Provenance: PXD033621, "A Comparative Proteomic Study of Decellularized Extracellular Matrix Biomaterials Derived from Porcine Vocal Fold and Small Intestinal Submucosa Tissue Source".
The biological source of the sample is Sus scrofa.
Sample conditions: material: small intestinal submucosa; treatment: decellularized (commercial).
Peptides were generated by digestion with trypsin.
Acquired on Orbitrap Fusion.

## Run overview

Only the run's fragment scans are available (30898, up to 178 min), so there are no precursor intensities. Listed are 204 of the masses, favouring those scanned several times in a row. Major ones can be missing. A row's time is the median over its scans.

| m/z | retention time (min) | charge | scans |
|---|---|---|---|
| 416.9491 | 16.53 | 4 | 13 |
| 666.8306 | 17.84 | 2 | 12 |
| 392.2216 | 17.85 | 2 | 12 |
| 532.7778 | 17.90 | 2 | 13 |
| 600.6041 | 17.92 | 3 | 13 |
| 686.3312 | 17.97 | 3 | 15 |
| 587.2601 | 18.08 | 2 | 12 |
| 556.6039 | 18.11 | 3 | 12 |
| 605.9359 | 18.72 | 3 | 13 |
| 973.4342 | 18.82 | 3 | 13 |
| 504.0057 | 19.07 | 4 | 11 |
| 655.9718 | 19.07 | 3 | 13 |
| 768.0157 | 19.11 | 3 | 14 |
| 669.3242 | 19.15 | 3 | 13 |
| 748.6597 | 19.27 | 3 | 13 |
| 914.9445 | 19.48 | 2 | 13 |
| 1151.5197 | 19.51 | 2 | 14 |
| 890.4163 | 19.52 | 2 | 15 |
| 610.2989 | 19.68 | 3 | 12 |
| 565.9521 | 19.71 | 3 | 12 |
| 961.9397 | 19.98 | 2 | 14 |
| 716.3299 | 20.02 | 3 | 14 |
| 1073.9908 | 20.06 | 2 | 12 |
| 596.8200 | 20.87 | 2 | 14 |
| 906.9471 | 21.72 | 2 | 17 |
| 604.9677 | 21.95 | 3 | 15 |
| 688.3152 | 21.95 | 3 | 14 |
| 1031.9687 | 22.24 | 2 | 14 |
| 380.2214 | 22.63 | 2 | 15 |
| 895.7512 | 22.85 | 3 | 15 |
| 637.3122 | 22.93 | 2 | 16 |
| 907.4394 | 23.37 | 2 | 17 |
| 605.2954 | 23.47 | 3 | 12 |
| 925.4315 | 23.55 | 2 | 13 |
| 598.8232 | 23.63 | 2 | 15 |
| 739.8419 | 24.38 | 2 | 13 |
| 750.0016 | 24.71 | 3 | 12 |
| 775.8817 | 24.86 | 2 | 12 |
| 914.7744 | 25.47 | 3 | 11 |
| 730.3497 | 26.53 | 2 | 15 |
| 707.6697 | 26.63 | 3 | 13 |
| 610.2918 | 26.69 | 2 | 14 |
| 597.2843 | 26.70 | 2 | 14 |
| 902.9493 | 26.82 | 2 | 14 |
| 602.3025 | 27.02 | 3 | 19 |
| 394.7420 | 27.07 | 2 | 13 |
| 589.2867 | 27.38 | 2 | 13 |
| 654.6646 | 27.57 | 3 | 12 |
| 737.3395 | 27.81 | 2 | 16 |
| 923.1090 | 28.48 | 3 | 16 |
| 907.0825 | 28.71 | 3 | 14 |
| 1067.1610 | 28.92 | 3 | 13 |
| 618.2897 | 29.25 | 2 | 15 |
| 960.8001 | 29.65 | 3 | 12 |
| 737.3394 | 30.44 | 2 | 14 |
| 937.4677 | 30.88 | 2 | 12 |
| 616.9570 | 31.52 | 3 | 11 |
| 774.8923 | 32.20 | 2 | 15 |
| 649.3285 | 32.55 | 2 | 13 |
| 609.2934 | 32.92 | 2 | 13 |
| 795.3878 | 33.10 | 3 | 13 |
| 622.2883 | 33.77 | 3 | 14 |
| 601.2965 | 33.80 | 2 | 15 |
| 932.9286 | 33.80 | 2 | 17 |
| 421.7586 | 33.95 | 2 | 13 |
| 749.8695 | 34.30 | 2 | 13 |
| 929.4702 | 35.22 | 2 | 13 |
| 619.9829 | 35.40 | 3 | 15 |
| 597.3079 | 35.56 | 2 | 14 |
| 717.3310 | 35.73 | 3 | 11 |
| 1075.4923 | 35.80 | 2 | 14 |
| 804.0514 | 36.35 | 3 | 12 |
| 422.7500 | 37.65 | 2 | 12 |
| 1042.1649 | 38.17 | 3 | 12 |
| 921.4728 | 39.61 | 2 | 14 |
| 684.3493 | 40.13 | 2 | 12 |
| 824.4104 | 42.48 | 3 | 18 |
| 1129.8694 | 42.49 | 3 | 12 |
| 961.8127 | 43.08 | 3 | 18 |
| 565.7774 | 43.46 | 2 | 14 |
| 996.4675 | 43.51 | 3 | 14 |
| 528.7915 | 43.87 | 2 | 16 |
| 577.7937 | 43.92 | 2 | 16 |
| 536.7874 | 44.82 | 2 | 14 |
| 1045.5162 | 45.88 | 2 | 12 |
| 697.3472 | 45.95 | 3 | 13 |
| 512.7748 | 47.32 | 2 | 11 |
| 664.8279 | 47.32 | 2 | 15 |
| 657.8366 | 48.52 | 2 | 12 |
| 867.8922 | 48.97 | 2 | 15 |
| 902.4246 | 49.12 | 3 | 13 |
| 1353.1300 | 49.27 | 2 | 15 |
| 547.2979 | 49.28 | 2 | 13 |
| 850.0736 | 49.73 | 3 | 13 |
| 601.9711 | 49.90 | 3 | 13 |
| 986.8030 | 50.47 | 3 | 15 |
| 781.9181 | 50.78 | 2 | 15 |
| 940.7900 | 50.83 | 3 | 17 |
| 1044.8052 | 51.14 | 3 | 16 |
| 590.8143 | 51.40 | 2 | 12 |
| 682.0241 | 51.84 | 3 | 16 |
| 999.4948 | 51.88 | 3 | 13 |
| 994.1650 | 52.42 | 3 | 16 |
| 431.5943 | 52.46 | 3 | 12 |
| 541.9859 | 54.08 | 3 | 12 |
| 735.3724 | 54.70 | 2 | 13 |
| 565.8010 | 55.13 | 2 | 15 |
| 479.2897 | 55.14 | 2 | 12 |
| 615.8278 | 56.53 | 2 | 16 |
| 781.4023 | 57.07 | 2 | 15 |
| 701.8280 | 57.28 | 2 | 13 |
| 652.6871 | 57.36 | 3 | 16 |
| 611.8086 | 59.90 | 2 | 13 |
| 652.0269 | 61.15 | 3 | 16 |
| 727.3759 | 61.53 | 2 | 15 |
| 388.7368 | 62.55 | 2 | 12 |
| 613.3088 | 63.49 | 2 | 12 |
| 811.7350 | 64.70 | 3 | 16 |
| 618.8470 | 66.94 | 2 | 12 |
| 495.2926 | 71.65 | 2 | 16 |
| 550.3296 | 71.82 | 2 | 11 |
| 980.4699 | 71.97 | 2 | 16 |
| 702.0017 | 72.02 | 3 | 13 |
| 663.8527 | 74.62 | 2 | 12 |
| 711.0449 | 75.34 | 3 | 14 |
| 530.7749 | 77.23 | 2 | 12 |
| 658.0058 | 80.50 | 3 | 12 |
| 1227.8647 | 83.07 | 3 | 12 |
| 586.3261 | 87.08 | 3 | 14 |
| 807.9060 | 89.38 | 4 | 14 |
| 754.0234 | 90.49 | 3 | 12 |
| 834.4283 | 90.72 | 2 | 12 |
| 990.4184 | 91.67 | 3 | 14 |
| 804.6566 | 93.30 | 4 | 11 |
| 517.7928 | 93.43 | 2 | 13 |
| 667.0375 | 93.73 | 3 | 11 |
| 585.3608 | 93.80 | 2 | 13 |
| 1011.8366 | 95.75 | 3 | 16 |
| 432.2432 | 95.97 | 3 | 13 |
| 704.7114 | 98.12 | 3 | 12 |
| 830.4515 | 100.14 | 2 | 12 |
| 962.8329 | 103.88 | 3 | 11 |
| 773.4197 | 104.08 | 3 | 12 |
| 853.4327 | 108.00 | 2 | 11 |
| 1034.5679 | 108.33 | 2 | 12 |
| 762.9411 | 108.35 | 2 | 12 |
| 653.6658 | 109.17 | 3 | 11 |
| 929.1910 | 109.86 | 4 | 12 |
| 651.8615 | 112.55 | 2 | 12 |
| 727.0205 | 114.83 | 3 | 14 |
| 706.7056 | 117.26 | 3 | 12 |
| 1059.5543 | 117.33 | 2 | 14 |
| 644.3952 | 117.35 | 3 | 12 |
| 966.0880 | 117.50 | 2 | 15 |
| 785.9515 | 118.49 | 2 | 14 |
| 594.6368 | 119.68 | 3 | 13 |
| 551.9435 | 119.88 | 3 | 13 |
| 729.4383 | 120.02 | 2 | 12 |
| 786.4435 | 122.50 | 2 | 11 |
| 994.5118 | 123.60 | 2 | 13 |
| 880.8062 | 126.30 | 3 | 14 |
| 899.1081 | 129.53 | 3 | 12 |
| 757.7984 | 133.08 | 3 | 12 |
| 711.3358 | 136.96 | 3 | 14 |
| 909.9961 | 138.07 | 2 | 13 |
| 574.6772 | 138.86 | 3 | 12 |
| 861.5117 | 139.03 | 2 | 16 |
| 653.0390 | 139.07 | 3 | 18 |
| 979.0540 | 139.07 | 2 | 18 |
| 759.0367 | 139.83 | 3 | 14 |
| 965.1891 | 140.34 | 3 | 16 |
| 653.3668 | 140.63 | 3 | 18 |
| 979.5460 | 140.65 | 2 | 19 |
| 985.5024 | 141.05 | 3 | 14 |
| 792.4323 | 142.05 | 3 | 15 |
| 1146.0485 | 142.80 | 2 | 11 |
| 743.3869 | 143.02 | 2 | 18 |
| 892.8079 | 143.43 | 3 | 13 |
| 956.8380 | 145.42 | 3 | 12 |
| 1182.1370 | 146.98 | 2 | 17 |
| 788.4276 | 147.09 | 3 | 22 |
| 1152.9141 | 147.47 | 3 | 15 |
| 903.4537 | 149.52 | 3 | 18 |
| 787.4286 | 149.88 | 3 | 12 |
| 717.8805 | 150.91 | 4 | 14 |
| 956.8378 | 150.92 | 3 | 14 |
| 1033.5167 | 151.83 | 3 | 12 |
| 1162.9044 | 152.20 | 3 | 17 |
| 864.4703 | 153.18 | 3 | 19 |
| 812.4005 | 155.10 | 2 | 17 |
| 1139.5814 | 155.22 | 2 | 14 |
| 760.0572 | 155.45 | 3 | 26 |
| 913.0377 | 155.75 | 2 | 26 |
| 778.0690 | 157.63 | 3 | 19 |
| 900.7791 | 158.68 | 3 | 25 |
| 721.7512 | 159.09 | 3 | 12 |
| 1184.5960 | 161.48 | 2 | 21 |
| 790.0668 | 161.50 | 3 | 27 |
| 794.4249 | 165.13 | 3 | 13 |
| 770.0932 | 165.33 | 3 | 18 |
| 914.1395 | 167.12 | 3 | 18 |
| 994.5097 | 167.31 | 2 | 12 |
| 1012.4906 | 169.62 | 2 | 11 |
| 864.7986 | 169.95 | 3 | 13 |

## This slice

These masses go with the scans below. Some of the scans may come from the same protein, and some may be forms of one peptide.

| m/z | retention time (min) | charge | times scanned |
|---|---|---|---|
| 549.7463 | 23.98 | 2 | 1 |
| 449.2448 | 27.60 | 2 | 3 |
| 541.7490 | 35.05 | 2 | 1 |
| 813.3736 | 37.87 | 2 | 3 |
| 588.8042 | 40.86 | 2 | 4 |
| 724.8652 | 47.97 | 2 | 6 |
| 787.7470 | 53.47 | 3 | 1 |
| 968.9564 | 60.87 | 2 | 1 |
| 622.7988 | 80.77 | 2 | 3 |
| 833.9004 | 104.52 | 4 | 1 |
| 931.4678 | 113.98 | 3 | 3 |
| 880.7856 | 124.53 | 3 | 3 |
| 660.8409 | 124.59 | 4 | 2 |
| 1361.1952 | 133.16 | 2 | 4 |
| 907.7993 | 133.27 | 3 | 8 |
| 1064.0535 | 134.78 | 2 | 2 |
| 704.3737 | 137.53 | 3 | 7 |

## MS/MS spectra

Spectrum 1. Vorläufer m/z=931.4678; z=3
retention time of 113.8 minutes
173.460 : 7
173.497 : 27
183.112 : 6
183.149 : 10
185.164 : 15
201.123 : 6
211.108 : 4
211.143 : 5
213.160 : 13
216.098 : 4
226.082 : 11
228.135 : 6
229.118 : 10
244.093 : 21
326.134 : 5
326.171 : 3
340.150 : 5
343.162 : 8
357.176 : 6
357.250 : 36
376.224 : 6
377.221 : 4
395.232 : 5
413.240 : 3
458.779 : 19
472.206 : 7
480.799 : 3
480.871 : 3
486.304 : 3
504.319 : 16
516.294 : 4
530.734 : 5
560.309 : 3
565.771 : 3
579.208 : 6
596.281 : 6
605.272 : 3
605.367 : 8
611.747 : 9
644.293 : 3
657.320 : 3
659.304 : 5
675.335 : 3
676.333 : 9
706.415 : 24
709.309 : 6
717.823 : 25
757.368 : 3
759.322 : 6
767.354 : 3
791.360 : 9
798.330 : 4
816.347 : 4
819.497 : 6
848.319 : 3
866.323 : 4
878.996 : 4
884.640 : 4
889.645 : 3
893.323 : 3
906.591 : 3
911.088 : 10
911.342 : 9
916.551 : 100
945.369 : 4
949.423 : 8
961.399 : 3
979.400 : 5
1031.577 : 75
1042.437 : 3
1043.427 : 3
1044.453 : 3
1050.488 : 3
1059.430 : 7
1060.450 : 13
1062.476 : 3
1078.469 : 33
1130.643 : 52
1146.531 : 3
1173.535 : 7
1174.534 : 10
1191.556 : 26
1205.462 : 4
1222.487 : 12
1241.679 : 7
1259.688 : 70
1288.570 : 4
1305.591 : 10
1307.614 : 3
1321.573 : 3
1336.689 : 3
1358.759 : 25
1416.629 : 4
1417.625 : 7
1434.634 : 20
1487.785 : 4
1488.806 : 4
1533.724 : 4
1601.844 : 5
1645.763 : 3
Peptide: IVYN(+0.98)NADGTEINEVEVDPITTFPLK (confidence 65%); or IVYNN(+0.98)ADGTEINEVEVDPITTFPLK (confidence 30%)
The fragments leave the site open.
Matched peaks, assuming the first: y3 357.250, y4 504.319, y5 605.367, y6 706.415, y7 819.497, y8 916.551, y8^2 458.779, y9 1031.577, y9^2 516.294, y10 1130.643, y11 1259.688, y12 1358.759, y14 1601.844, b2 213.160, b3 376.224, b6 676.333, b7 791.360, b9 949.423, b10 1078.469, b11 1191.556, b12 1305.591, b13 1434.634, b14 1533.724, y11-H2O 1241.679, b6-NH3 659.304, b10-H2O 1060.450, b11-H2O 1173.535, b11-NH3 1174.534, b12-NH3 1288.570, b13-H2O 1416.629, b13-NH3 1417.625, a2 185.164, internal PI-CO 183.149, internal EV-CO 201.123, internal EV-H2O 211.108, internal PI 211.143, internal NE-CO 216.098, internal NE-H2O 226.082, internal IN 228.135, internal EV 229.118, internal NE 244.093, internal DPI 326.171, internal NEV 343.162, internal EIN 357.176, internal PITT 413.240, internal NEVE 472.206, internal PITTF 560.309

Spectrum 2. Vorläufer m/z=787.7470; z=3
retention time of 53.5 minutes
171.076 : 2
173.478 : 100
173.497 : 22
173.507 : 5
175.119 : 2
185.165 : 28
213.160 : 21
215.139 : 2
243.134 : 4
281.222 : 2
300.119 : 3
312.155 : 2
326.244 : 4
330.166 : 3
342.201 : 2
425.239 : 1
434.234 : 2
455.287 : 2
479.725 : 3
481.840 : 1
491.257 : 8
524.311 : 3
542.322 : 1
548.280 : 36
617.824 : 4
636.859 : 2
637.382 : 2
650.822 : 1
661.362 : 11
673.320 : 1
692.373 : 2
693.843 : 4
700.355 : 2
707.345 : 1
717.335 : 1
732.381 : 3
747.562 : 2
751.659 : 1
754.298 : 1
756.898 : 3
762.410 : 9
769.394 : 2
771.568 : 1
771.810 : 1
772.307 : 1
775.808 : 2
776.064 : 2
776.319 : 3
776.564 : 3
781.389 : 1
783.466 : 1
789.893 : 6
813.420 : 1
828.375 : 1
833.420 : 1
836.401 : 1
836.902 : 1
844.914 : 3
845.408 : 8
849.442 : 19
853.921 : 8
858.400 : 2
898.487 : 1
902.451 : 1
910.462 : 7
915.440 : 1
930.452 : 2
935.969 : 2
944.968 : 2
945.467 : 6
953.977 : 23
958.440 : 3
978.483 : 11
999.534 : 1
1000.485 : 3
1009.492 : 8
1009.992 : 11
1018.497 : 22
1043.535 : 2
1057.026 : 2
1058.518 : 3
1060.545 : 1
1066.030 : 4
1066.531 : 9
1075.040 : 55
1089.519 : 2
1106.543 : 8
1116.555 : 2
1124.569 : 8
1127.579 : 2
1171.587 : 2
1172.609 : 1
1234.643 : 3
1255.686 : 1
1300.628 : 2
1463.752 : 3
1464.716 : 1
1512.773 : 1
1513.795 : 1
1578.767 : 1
Peptide: IVIESLQDTQKQESTLGGGTTR (confidence 99%)
Matched peaks: y1 175.119, y4 434.234, y5 491.257, y6 548.280, y7 661.362, y8 762.410, y9 849.442, y10 978.483, y11 1106.543, y12 1234.643, y12^2 617.824, y14 1463.752, y14^2 732.381, y15 1578.767, y15^2 789.893, y16^2 853.921, y17^2 910.462, y18^2 953.977, y19^2 1018.497, y20^2 1075.040, y21^2 1124.569, b2 213.160, b3 326.244, b4 455.287, b5 542.322, b7 783.466, b8 898.487, b9 999.534, b10 1127.579, b11 1255.686, b12^2 692.373, b13 1512.773, b13^2 756.898, b20^2 1043.535, y11-NH3 1089.519, y16-H2O^2 844.914, y16-NH3^2 845.408, y18-H2O^2 944.968, y18-NH3^2 945.467, y19-H2O^2 1009.492, y19-NH3^2 1009.992, y20-H2O^2 1066.030, y20-NH3^2 1066.531, b5-H2O 524.311, a2 185.165, internal TL 215.139, internal IE 243.134, internal IES-H2O 312.155, internal IES 330.166, internal VIE 342.201

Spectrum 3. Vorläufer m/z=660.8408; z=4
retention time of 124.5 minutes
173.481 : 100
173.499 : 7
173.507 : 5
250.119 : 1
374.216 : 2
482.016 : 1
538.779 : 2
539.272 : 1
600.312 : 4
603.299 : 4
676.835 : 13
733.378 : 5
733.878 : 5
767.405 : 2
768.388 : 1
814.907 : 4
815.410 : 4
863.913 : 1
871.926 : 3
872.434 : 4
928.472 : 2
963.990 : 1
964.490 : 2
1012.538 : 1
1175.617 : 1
Peptide: GGNTLTGLALNYIFENSFKPEAGAR (confidence 90%)
Matched peaks: y4 374.216, y6 600.312, y10^2 538.779, y11^2 603.299, y12^2 676.835, y13^2 733.378, y14^2 814.907, y15^2 871.926, y16^2 928.472, y17^2 963.990, b11 1012.538, b12 1175.617, b9-H2O 767.405, b9-NH3 768.388, y13^2 iso1 733.878, y14^2 iso1 815.410, y15^2 iso1 872.434, y17^2 iso1 964.490

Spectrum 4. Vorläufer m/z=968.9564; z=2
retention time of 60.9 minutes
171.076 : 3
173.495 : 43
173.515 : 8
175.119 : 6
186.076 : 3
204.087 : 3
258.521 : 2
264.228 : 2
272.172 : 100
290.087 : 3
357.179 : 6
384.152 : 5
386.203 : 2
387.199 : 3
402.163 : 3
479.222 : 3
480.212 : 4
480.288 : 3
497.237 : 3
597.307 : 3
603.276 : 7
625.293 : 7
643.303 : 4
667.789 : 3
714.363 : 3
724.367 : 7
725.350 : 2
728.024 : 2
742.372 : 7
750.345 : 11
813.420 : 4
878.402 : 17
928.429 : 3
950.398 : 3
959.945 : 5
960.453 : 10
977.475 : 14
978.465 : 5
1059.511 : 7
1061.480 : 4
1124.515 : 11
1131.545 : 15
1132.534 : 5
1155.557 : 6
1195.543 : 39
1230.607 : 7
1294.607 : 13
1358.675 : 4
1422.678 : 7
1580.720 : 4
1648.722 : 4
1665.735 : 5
Peptide: IGADGTQVAM(+15.99)VQFTDDPR (confidence 99%)
Matched peaks: y1 175.119, y2 272.172, y3 387.199, y5 603.276, y6 750.345, y7 878.402, y8 977.475, y9 1124.515, y10 1195.543, y11 1294.607, y12 1422.678, y14 1580.720, b4 357.179, b7 643.303, b8 742.372, b9 813.420, b10 960.453, b11 1059.511, b16 1665.735, y10-CH4SO 1131.545, y11-CH4SO 1230.607, y12-CH4SO 1358.675, b6-H2O 497.237, b7-H2O 625.293, b8-H2O 724.367, b8-NH3 725.350, b16-NH3 1648.722, precursor-H2O^2 959.945, internal GTQV 386.203, internal DGTQ 402.163

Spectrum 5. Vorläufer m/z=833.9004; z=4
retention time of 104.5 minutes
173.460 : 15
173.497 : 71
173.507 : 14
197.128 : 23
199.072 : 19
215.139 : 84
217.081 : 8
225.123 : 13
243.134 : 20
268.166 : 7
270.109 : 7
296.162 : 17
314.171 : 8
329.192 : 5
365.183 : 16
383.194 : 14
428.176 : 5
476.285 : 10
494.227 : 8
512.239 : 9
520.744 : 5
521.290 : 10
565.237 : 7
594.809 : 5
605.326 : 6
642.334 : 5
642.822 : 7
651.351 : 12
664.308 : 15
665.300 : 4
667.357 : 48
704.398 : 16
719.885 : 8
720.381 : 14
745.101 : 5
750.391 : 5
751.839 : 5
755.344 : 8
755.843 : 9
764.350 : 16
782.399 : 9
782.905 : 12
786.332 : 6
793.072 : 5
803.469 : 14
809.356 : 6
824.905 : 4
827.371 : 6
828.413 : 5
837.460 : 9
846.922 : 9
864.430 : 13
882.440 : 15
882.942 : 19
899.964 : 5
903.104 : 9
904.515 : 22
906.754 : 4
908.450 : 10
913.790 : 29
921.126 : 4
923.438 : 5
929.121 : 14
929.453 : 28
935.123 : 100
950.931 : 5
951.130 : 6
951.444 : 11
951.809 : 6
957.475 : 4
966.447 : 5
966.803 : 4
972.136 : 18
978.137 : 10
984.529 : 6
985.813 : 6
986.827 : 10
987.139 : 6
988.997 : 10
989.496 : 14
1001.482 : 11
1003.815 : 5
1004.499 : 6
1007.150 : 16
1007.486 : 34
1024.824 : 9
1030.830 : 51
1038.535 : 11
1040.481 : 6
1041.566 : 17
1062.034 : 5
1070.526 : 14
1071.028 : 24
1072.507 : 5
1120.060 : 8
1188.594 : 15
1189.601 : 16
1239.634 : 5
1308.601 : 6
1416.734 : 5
Peptide: EIASEPDNTHVYNVAEFDLM(+15.99)HTVVESLTR (confidence 99%)
Matched peaks: y4 476.285, y5 605.326, y6 704.398, y7 803.469, y8 904.515, y9 1041.566, y9^2 521.290, y10 1188.594, y10^2 594.809, y11^2 651.351, y12 1416.734, y13^2 782.399, y14^2 846.922, y15^2 882.440, y17^2 988.997, y18^2 1070.526, y19^2 1120.060, y22^3 864.430, y24^3 935.123, y25^3 978.137, y26^3 1007.150, y27^3 1030.830, b2 243.134, b3 314.171, y18-CH4SO^2 1038.535, b2-H2O 225.123, b3-H2O 296.162, b4-H2O 383.194, b5-H2O 512.239, a2 215.139, internal SE-H2O 199.072, internal SE 217.081, internal PDNTH 565.237, internal PDNTHV 664.308, y13^2 iso1 782.905, y15^2 iso1 882.942, y17^2 iso1 989.496, y26^3 iso1 1007.486, y18^2 iso1 1071.028, y10 iso1 1189.601

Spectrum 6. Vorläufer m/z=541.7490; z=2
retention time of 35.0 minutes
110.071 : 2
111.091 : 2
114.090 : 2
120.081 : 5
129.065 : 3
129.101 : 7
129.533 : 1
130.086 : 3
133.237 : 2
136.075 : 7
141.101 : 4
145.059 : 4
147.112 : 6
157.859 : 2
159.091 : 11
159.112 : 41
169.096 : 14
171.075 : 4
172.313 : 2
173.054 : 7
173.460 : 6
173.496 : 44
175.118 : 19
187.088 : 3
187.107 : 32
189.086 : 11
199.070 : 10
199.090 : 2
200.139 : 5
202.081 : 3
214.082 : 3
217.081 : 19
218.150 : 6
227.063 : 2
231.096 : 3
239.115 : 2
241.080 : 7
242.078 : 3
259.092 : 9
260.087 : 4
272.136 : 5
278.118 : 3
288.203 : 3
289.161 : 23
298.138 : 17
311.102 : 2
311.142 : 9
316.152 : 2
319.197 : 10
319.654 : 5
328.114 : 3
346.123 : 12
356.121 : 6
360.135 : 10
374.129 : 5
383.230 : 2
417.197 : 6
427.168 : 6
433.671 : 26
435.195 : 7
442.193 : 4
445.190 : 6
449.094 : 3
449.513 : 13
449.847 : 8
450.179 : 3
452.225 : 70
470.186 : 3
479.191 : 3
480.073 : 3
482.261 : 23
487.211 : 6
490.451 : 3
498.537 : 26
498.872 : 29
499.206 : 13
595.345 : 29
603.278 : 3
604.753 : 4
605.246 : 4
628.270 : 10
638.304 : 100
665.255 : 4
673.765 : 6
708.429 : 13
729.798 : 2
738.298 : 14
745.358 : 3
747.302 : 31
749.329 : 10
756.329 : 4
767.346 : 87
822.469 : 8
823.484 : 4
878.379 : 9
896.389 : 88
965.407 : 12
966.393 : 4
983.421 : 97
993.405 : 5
Peptide: VSEEWYNR (confidence 99%)
Matched peaks: y1 175.118, y2 289.161, y3 452.225, y4 638.304, y4^2 319.654, y5 767.346, y6 896.389, y7 983.421, b2 187.107, b3 316.152, b4 445.190, y2-NH3 272.136, y3-NH3 435.195, y4-NH3^2 311.142, y5-H2O 749.329, y6-H2O 878.379, y7-H2O 965.407, y7-NH3 966.393, b2-H2O 169.096, b3-H2O 298.138, a2 159.112, a4 417.197, internal SE-CO 189.086, internal SE-H2O 199.070, internal SE 217.081, internal EE-CO 231.096, internal EE-H2O 241.080, internal EE 259.092, internal SEE-H2O 328.114, internal SEE 346.123, internal EWY 479.191, Y immonium 136.075, W immonium 159.091

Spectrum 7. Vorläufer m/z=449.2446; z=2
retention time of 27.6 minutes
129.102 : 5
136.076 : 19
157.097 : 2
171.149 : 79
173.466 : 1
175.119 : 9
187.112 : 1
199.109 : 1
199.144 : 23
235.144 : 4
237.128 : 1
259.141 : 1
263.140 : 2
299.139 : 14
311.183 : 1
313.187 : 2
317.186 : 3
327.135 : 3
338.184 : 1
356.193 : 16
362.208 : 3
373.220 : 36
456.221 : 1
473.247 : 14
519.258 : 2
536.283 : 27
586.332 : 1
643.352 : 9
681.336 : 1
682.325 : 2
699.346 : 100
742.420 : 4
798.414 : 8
Peptide: VVYYPTR (confidence 99%)
Matched peaks: y1 175.119, y3 373.220, y4 536.283, y5 699.346, y6 798.414, b2 199.144, b3 362.208, y2-NH3 259.141, y3-NH3 356.193, y4-NH3 519.258, y5-H2O 681.336, y5-NH3 682.325, a2 171.149, internal PT 199.109, internal VY-CO 235.144, internal VY 263.140, internal YY-CO 299.139, internal YY 327.135, Y immonium 136.076

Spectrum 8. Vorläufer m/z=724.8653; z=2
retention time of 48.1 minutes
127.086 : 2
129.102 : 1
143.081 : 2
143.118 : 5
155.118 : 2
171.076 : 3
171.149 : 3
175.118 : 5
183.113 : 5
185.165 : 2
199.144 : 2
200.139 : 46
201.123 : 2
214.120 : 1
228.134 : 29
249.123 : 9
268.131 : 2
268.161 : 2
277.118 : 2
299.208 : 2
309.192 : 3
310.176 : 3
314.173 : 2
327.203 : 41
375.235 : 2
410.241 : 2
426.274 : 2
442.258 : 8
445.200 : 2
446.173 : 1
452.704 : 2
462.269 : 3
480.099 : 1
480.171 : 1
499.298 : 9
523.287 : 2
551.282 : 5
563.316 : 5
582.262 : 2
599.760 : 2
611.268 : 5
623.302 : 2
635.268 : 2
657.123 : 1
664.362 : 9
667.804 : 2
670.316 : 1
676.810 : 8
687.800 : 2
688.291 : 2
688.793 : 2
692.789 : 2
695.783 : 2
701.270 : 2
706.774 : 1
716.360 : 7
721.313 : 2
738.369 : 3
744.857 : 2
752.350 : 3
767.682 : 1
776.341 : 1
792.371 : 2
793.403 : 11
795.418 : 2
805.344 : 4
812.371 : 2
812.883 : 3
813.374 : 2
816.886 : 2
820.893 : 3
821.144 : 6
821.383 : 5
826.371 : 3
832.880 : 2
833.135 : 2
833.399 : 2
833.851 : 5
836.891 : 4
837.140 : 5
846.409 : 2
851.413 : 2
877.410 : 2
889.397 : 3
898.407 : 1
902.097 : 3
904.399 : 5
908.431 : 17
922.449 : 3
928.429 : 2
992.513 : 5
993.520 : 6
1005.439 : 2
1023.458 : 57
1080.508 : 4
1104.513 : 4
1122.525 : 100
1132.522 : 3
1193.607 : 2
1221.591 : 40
Peptide: NLVVDDETTSSLR (confidence 99%)
Matched peaks: y1 175.118, y3 375.235, y4 462.269, y5 563.316, y6 664.362, y7 793.403, y8 908.431, y9 1023.458, y10 1122.525, y11 1221.591, b2 228.134, b3 327.203, b4 426.274, y9-H2O 1005.439, y10-H2O 1104.513, b3-H2O 309.192, b3-NH3 310.176, b5-H2O 523.287, a2 200.139, a3 299.208, internal VV-CO 171.149, internal SL-H2O 183.113, internal VV 199.144, internal SL 201.123, internal VVD 314.173

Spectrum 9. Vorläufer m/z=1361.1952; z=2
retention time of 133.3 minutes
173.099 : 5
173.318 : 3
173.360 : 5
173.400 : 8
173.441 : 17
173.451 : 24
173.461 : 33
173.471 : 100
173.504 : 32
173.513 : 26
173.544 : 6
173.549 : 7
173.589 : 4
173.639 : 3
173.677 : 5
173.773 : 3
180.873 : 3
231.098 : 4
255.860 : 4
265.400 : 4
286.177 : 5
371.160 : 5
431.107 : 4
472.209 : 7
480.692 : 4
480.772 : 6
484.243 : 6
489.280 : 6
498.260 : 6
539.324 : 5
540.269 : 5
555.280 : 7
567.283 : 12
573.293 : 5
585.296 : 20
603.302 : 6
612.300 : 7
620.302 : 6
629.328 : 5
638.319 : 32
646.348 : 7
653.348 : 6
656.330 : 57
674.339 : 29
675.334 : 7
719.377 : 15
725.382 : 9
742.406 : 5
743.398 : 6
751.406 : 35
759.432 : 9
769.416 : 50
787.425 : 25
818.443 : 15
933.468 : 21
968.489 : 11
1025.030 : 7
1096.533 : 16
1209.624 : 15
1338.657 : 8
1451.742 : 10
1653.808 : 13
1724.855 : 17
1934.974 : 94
Peptide: GTETTLALPIASDLELYDVTENSLR (confidence 99%)
Matched peaks: y4 489.280, y6 719.377, y7 818.443, y8 933.468, y9 1096.533, y10 1209.624, y11 1338.657, y12 1451.742, y14 1653.808, y15 1724.855, y17 1934.974, b6 603.302, b7 674.339, b8 787.425, b4-H2O 371.160, b5-H2O 472.209, b6-H2O 585.296, b7-H2O 656.330, b8-H2O 769.416, a7 646.348, a8 759.432, internal TE 231.098, internal TLA 286.177, internal PIASD 484.243

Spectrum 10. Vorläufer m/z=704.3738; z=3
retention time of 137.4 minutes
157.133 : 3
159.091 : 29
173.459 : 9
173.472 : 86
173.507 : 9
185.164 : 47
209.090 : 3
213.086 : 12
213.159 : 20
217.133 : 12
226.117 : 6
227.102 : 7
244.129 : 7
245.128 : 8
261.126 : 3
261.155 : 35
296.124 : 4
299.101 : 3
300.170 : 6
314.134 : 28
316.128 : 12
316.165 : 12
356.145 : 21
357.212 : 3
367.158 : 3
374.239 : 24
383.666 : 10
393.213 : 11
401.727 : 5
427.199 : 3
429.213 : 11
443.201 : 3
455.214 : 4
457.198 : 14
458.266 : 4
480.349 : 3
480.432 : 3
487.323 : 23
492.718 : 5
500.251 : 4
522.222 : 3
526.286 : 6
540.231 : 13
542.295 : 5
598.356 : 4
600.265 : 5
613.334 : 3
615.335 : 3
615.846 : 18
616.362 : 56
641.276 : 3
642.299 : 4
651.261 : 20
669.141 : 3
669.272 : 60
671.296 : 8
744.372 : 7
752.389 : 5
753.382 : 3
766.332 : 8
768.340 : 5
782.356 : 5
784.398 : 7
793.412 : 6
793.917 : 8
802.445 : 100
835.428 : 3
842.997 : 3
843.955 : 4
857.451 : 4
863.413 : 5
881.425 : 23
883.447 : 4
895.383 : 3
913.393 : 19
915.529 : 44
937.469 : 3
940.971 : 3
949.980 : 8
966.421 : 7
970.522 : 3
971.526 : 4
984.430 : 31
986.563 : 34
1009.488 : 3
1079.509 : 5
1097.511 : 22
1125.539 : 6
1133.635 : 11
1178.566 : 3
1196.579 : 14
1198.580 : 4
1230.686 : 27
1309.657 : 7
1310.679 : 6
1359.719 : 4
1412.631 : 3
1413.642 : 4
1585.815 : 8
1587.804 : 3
Peptide: VLPDTPEEPFALWEILNK (confidence 99%)
Matched peaks: y2 261.155, y3 374.239, y4 487.323, y5 616.362, y6 802.445, y6^2 401.727, y7 915.529, y7^2 458.266, y8 986.563, y9 1133.635, y10 1230.686, y10^2 615.846, y11 1359.719, y13 1585.815, y13^2 793.412, y16^2 949.980, b2 213.159, b5 526.286, b7 752.389, b8 881.425, b10 1125.539, b11 1196.579, b12 1309.657, y2-NH3 244.129, y3-NH3 357.212, y5-H2O 598.356, y5-NH3^2 300.170, y6-NH3^2 393.213, y13-H2O^2 784.398, y14-NH3^2 835.428, y16-H2O^2 940.971, b8-H2O 863.413, b11-H2O 1178.566, a2 185.164, internal PE-H2O 209.090, internal PD 213.086, internal PF-CO 217.133, internal PE 227.102, internal PF 245.128, internal PDT-H2O 296.124, internal PDT 314.134, internal WE 316.128, internal PFA 316.165, internal PEE 356.145, internal LWE 429.213, internal ALWE 500.251, internal PDTPE 540.231, internal LWEI 542.295, internal PEEPF 600.265, internal PDTPEE 669.272, internal PFALWE 744.372, W immonium 159.091, y13^2 iso1 793.917

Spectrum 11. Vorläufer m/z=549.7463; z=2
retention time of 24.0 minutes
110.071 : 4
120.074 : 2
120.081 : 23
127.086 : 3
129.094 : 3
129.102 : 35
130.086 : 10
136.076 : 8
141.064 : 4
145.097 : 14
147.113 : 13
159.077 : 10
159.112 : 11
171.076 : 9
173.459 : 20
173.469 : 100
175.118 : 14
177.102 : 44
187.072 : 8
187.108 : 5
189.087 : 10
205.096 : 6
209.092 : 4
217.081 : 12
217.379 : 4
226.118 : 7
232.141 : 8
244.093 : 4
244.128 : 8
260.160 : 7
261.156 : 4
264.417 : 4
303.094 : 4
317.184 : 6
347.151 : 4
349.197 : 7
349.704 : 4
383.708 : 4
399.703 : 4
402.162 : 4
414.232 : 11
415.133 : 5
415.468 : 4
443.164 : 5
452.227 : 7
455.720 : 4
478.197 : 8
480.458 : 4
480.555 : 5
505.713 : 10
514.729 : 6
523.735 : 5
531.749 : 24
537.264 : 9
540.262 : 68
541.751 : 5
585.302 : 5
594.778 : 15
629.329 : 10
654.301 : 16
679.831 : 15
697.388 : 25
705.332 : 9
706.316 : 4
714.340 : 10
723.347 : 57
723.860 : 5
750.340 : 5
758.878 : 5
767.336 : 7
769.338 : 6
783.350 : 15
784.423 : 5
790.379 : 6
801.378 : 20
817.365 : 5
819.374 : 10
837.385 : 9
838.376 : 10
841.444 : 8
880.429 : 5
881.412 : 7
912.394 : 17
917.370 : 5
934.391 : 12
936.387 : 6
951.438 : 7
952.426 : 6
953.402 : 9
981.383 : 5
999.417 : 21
Peptide: VSEEW(+15.99)YNR (confidence 40%)
Matched peaks: y1 175.118, y3 452.227, y4 654.301, y5 783.350, y6 912.394, y7 999.417, b2 187.108, a2 159.112, Y immonium 136.076

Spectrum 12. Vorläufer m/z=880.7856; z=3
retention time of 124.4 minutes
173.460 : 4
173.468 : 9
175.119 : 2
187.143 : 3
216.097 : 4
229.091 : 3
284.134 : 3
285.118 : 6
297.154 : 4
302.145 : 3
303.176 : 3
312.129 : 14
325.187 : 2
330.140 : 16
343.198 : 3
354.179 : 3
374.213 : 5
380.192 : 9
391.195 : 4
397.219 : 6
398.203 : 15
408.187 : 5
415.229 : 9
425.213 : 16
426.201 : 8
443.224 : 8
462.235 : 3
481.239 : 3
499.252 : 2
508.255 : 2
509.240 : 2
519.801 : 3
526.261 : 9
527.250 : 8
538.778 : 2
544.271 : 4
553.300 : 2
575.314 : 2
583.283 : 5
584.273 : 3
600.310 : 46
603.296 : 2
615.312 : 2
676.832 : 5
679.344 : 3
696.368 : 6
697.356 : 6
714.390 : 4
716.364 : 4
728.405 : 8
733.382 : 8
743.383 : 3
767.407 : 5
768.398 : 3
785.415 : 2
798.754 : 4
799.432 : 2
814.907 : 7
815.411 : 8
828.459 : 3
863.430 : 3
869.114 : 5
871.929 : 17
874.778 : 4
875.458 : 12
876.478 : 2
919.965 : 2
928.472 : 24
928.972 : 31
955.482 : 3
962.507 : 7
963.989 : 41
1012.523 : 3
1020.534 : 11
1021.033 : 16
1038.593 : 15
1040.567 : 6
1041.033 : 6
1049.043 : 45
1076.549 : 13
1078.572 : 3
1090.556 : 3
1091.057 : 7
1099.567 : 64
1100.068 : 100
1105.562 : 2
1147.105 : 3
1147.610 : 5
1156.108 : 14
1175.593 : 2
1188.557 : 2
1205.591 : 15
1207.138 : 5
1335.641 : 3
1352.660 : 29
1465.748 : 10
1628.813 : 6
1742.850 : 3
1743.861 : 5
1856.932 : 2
The same neutral mass as scan 3, in a different charge state and at about the same time. Shared peaks include scan 3's y10^2, y11^2, y12^2, y13^2, y14^2, y15^2, y16^2 and y17^2.
Peptide: GGNTLTGLALNYIFENSFKPEAGAR (confidence 99%)
Matched peaks: y1 175.119, y3 303.176, y4 374.213, y6 600.310, y7 728.405, y9 962.507, y10 1076.549, y10^2 538.778, y11 1205.591, y11^2 603.296, y12 1352.660, y12^2 676.832, y13 1465.748, y13^2 733.382, y14 1628.813, y14^2 814.907, y15 1742.850, y15^2 871.929, y16^2 928.472, y17^2 963.989, y18^2 1020.534, y19^2 1049.043, y20^2 1099.567, y21^2 1156.108, b3 229.091, b4 330.140, b5 443.224, b6 544.271, b9 785.415, b12 1175.593, b19^2 1021.033, y11-NH3 1188.557, y12-NH3 1335.641, y16-NH3^2 919.965, y17-NH3^2 955.482, y20-H2O^2 1090.556, y20-NH3^2 1091.057, y21-H2O^2 1147.105, b4-H2O 312.129, b5-H2O 425.213, b5-NH3 426.201, b6-H2O 526.261, b6-NH3 527.250, b7-H2O 583.283, b7-NH3 584.273, b8-H2O 696.368, b8-NH3 697.356, b9-H2O 767.407, b9-NH3 768.398, a4 302.145, a5 415.229, a12 1147.610, precursor-H2O^3 874.778, internal NT 216.097, internal TGLA 343.198, internal LNY 391.195, internal ALNY 462.235, y14^2 iso1 815.411, y16^2 iso1 928.972, y20^2 iso1 1100.068, y15 iso1 1743.861

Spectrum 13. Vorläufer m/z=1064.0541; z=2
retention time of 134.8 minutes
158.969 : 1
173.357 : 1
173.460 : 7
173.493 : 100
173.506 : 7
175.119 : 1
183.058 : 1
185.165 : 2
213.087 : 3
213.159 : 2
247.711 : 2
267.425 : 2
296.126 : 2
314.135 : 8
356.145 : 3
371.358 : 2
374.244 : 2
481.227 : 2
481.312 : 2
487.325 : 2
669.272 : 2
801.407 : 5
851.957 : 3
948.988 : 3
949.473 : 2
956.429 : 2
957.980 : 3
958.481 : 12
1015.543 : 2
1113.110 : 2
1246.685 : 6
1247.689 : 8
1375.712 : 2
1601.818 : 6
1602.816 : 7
Peptide: VLPDTPEEPFALW(+15.99)EILNK (confidence 20%); or VLPDTPEEP(+15.99)FALWEILNK (confidence 15%)
The fragments leave the site open.
Matched peaks, assuming the first: y3 374.244, y4 487.325, y10 1246.685, y11 1375.712, y13 1601.818, y13^2 801.407, y16^2 957.980, b2 213.159, y16-NH3^2 949.473, a2 185.165, y10 iso1 1247.689, y13 iso1 1602.816

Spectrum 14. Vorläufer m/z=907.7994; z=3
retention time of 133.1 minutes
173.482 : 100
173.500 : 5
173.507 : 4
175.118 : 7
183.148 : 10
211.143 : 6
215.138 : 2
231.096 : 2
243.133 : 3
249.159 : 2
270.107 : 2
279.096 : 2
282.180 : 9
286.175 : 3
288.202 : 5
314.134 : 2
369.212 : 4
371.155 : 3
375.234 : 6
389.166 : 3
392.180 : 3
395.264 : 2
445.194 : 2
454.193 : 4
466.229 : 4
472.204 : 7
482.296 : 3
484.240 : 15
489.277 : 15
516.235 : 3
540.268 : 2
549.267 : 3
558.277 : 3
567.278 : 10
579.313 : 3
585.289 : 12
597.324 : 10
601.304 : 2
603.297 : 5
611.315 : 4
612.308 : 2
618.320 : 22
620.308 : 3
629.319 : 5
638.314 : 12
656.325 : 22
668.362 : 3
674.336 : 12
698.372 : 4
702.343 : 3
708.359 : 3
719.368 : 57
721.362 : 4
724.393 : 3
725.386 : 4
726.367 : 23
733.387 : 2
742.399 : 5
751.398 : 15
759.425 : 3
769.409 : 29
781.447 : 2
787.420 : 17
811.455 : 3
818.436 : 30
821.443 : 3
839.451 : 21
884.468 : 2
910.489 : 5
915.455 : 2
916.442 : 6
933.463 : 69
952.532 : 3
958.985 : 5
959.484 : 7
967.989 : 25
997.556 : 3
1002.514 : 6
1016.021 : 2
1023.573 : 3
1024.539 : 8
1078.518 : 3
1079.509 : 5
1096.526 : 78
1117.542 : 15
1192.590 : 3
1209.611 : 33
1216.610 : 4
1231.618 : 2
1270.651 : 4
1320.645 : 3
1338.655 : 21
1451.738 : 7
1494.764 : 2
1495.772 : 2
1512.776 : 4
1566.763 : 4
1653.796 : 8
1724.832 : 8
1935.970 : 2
Same neutral mass as scan 9, in a different charge state and at about the same time. Shared peaks include scan 9's y7, y8, y9, y10, y11, y12, y14 and y15.
Peptide: GTETTLALPIASDLELYDVTENSLR (confidence 99%)
Matched peaks: y1 175.118, y2 288.202, y3 375.234, y4 489.277, y5 618.320, y6 719.368, y7 818.436, y8 933.463, y9 1096.526, y10 1209.611, y11 1338.655, y12 1451.738, y12^2 726.367, y13 1566.763, y14 1653.796, y15 1724.832, y17^2 967.989, y18^2 1024.539, b4 389.166, b6 603.297, b7 674.336, b8 787.420, b9 884.468, b10 997.556, b13 1270.651, b15 1512.776, y6-NH3 702.343, y8-H2O 915.455, y8-NH3 916.442, y9-H2O 1078.518, y9-NH3 1079.509, y10-NH3 1192.590, y11-H2O 1320.645, y17-H2O^2 958.985, y18-NH3^2 1016.021, b3-H2O 270.107, b4-H2O 371.155, b5-H2O 472.204, b6-H2O 585.289, b7-H2O 656.325, b8-H2O 769.409, b15-H2O 1494.764, a8 759.425, internal LP-CO 183.148, internal LP 211.143, internal TL 215.138, internal TE 231.096, internal LE 243.133, internal YD 279.096, internal ALP 282.180, internal TLA 286.175, internal PIAS 369.212, internal LYD 392.180, internal LALP 395.264, internal SDLE 445.194, internal PIASD 484.240, internal PIASDL 597.324, y17-H2O^2 iso1 959.484, b15-H2O iso1 1495.772

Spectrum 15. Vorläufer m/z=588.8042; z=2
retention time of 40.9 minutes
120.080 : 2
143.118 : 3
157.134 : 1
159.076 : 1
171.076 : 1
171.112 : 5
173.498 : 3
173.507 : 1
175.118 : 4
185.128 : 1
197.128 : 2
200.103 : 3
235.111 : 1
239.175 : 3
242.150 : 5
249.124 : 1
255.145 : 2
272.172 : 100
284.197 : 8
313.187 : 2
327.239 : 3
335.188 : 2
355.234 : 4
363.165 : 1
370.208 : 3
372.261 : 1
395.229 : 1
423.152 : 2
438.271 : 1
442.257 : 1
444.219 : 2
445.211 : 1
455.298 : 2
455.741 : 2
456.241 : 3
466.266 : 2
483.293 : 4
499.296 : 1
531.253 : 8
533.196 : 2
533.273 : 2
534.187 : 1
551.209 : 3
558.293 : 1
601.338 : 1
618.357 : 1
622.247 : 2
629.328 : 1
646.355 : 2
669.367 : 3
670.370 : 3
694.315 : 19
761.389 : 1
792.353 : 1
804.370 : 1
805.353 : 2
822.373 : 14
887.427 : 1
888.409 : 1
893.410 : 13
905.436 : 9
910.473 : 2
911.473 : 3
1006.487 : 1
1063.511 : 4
Peptide: IGLAQYSGDPR (confidence 99%)
Matched peaks: y1 175.118, y2 272.172, y4 444.219, y5 531.253, y6 694.315, y7 822.373, y8 893.410, y9 1006.487, y10 1063.511, b2 171.112, b3 284.197, b4 355.234, b5 483.293, b6 646.355, b9 905.436, y2-NH3 255.145, y7-H2O 804.370, y7-NH3 805.353, b5-NH3 466.266, b6-NH3 629.328, b9-H2O 887.427, b9-NH3 888.409, a2 143.118, a4 327.239, a5 455.298, a6 618.357, internal LA-CO 157.134, internal LA 185.128, internal AQ 200.103, internal GLA 242.150, internal LAQ 313.187, internal AQY 363.165, internal GLAQ 370.208, internal YSGD 423.152

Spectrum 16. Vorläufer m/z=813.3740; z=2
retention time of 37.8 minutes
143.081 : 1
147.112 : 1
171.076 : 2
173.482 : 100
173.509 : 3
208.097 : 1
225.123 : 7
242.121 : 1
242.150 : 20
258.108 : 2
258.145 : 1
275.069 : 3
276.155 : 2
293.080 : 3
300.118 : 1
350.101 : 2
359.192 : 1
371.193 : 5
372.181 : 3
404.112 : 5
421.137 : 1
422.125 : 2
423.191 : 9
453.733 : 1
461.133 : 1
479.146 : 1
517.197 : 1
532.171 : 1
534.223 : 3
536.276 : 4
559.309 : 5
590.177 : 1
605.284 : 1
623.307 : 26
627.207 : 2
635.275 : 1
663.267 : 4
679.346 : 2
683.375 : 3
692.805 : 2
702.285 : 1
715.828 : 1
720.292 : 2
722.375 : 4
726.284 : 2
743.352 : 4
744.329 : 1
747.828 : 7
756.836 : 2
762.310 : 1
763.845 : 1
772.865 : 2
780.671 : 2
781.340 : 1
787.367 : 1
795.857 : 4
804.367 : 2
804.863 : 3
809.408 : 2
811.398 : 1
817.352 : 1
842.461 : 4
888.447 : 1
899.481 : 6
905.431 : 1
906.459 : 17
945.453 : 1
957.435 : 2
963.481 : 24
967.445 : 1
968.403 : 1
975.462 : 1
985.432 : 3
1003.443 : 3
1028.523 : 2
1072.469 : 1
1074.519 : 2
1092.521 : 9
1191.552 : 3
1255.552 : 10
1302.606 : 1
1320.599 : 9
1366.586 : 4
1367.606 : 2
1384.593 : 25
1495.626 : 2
Peptide: LQEM(+31.99)EGPSVSIM(+15.99)EK (confidence 90%)
Matched peaks: y1 147.112, y2 276.155, y3 423.191, y4 536.276, y5 623.307, y6 722.375, y7 809.408, y8 906.459, y8^2 453.733, y9 963.481, y10 1092.521, y11 1255.552, y12 1384.593, y12^2 692.805, y13^2 756.836, b2 242.150, b3 371.193, b4 534.223, b5 663.267, b6 720.292, b9 1003.443, y2-H2O 258.145, y3-CH4SO 359.192, y5-CH4SO 559.309, y8-CH4SO 842.461, y8-H2O 888.447, y9-CH4SO 899.481, y10-CH4SO 1028.523, y10-H2O 1074.519, y11-CH4SO 1191.552, y12-CH4SO 1320.599, y12-H2O 1366.586, y13-NH3 1495.626, y13-H2O^2 747.828, b2-NH3 225.123, b4-NH3 517.197, b9-H2O 985.432, b10-H2O 1072.469, a5 635.275, precursor-H2O^2 804.367, precursor-NH3^2 804.863, internal QE 258.108, internal EM(+31.99)-H2O 275.069, internal EM(+31.99) 293.080, internal M(+31.99)EG 350.101, internal EM(+31.99)E-H2O 404.112, internal QEM(+31.99) 421.137, internal EM(+31.99)E 422.125, internal EM(+31.99)EG 479.146

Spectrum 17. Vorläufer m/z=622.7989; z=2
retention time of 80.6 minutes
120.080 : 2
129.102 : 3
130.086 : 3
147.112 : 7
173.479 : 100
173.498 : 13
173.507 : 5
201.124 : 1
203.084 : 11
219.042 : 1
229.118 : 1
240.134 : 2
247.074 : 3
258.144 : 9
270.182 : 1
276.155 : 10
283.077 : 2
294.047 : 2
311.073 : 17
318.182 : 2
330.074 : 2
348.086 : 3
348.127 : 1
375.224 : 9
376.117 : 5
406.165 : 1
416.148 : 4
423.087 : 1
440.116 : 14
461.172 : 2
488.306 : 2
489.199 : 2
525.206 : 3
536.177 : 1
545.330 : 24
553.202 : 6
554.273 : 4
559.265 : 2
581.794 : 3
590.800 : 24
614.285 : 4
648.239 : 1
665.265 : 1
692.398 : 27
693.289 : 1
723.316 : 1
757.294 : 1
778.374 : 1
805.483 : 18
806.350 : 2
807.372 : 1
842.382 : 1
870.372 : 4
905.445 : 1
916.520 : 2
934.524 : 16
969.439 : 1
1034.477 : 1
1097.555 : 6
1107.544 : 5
Peptide: M(+15.99)M(+31.99)ELFGLVEK (confidence 90%)
Matched peaks: y1 147.112, y2 276.155, y3 375.224, y4 488.306, y5 545.330, y6 692.398, y7 805.483, y8 934.524, y9 1097.555, b2 311.073, b3 440.116, b4 553.202, b6 757.294, b7 870.372, b8 969.439, y1-H2O 129.102, y1-NH3 130.086, y2-H2O 258.144, y8-H2O 916.520, b2-CH4SO 247.074, b3-CH4SO 376.117, b4-CH4SO 489.199, b6-CH4SO 693.289, b8-CH4SO 905.445, a2 283.077, a4 525.206, a7 842.382, precursor-CH4SO^2 590.800, precursor-NH3^2 614.285, internal VE-CO 201.124, internal VE 229.118, internal GLV 270.182, internal LFG 318.182, internal M(+31.99)EL 406.165, F immonium 120.080

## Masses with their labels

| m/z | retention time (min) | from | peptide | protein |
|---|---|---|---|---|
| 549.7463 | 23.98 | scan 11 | VSEEW(+15.99)YNR (only a guess) | Collagen alpha-1(XIV) chain (A0A480NIR7), if the peptide is right |
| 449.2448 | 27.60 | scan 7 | VVYYPTR | Collagen alpha-1(XIV) chain (A0A480NIR7) |
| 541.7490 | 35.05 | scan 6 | VSEEWYNR | Collagen alpha-1(XIV) chain (A0A480NIR7) |
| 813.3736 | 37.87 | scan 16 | LQEM(+31.99)EGPSVSIM(+15.99)EK | Collagen alpha-1(XIV) chain (A0A480NIR7) |
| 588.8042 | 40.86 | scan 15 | IGLAQYSGDPR | Collagen alpha-1(XIV) chain (A0A480NIR7) |
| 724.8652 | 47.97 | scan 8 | NLVVDDETTSSLR | Collagen alpha-1(XIV) chain (A0A480NIR7) |
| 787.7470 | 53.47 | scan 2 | IVIESLQDTQKQESTLGGGTTR | Collagen alpha-1(XIV) chain (A0A480NIR7) |
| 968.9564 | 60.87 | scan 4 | IGADGTQVAM(+15.99)VQFTDDPR | Collagen alpha-1(XIV) chain (A0A480NIR7) |
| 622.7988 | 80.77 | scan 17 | M(+15.99)M(+31.99)ELFGLVEK | Collagen alpha-1(XIV) chain (A0A480NIR7) |
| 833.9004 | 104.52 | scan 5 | EIASEPDNTHVYNVAEFDLM(+15.99)HTVVESLTR | Collagen alpha-1(XIV) chain (A0A480NIR7) |
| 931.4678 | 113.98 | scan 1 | IVYN(+0.98)NADGTEINEVEVDPITTFPLK (site uncertain) | Collagen alpha-1(XIV) chain (A0A480NIR7) |
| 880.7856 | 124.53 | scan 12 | GGNTLTGLALNYIFENSFKPEAGAR | Collagen alpha-1(XIV) chain (A0A480NIR7) |
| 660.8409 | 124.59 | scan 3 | GGNTLTGLALNYIFENSFKPEAGAR | Collagen alpha-1(XIV) chain (A0A480NIR7) |
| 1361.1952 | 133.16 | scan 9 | GTETTLALPIASDLELYDVTENSLR | Collagen alpha-1(XIV) chain (A0A480NIR7) |
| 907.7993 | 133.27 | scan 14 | GTETTLALPIASDLELYDVTENSLR | Collagen alpha-1(XIV) chain (A0A480NIR7) |
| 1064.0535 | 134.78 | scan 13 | VLPDTPEEPFALW(+15.99)EILNK (only a guess) | Collagen alpha-1(XIV) chain (A0A480NIR7), if the peptide is right |
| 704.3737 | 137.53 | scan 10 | VLPDTPEEPFALWEILNK | Collagen alpha-1(XIV) chain (A0A480NIR7) |

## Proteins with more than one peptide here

- Scans 1, 2, 3, 4, 5, 6, 7, 8, 9, 10, 12, 14, 15, 16 and 17: 13 peptides of Collagen alpha-1(XIV) chain (A0A480NIR7). These scans cover residues 197-207, 232-256, 304-332, 385-391, 436-460, 567-591, 740-752, 837-844, 950-971, 991-1004, 1065-1082, 1232-1241 and 1294-1311 of its 1796 residues. Scans 11 and 13 may belong here too.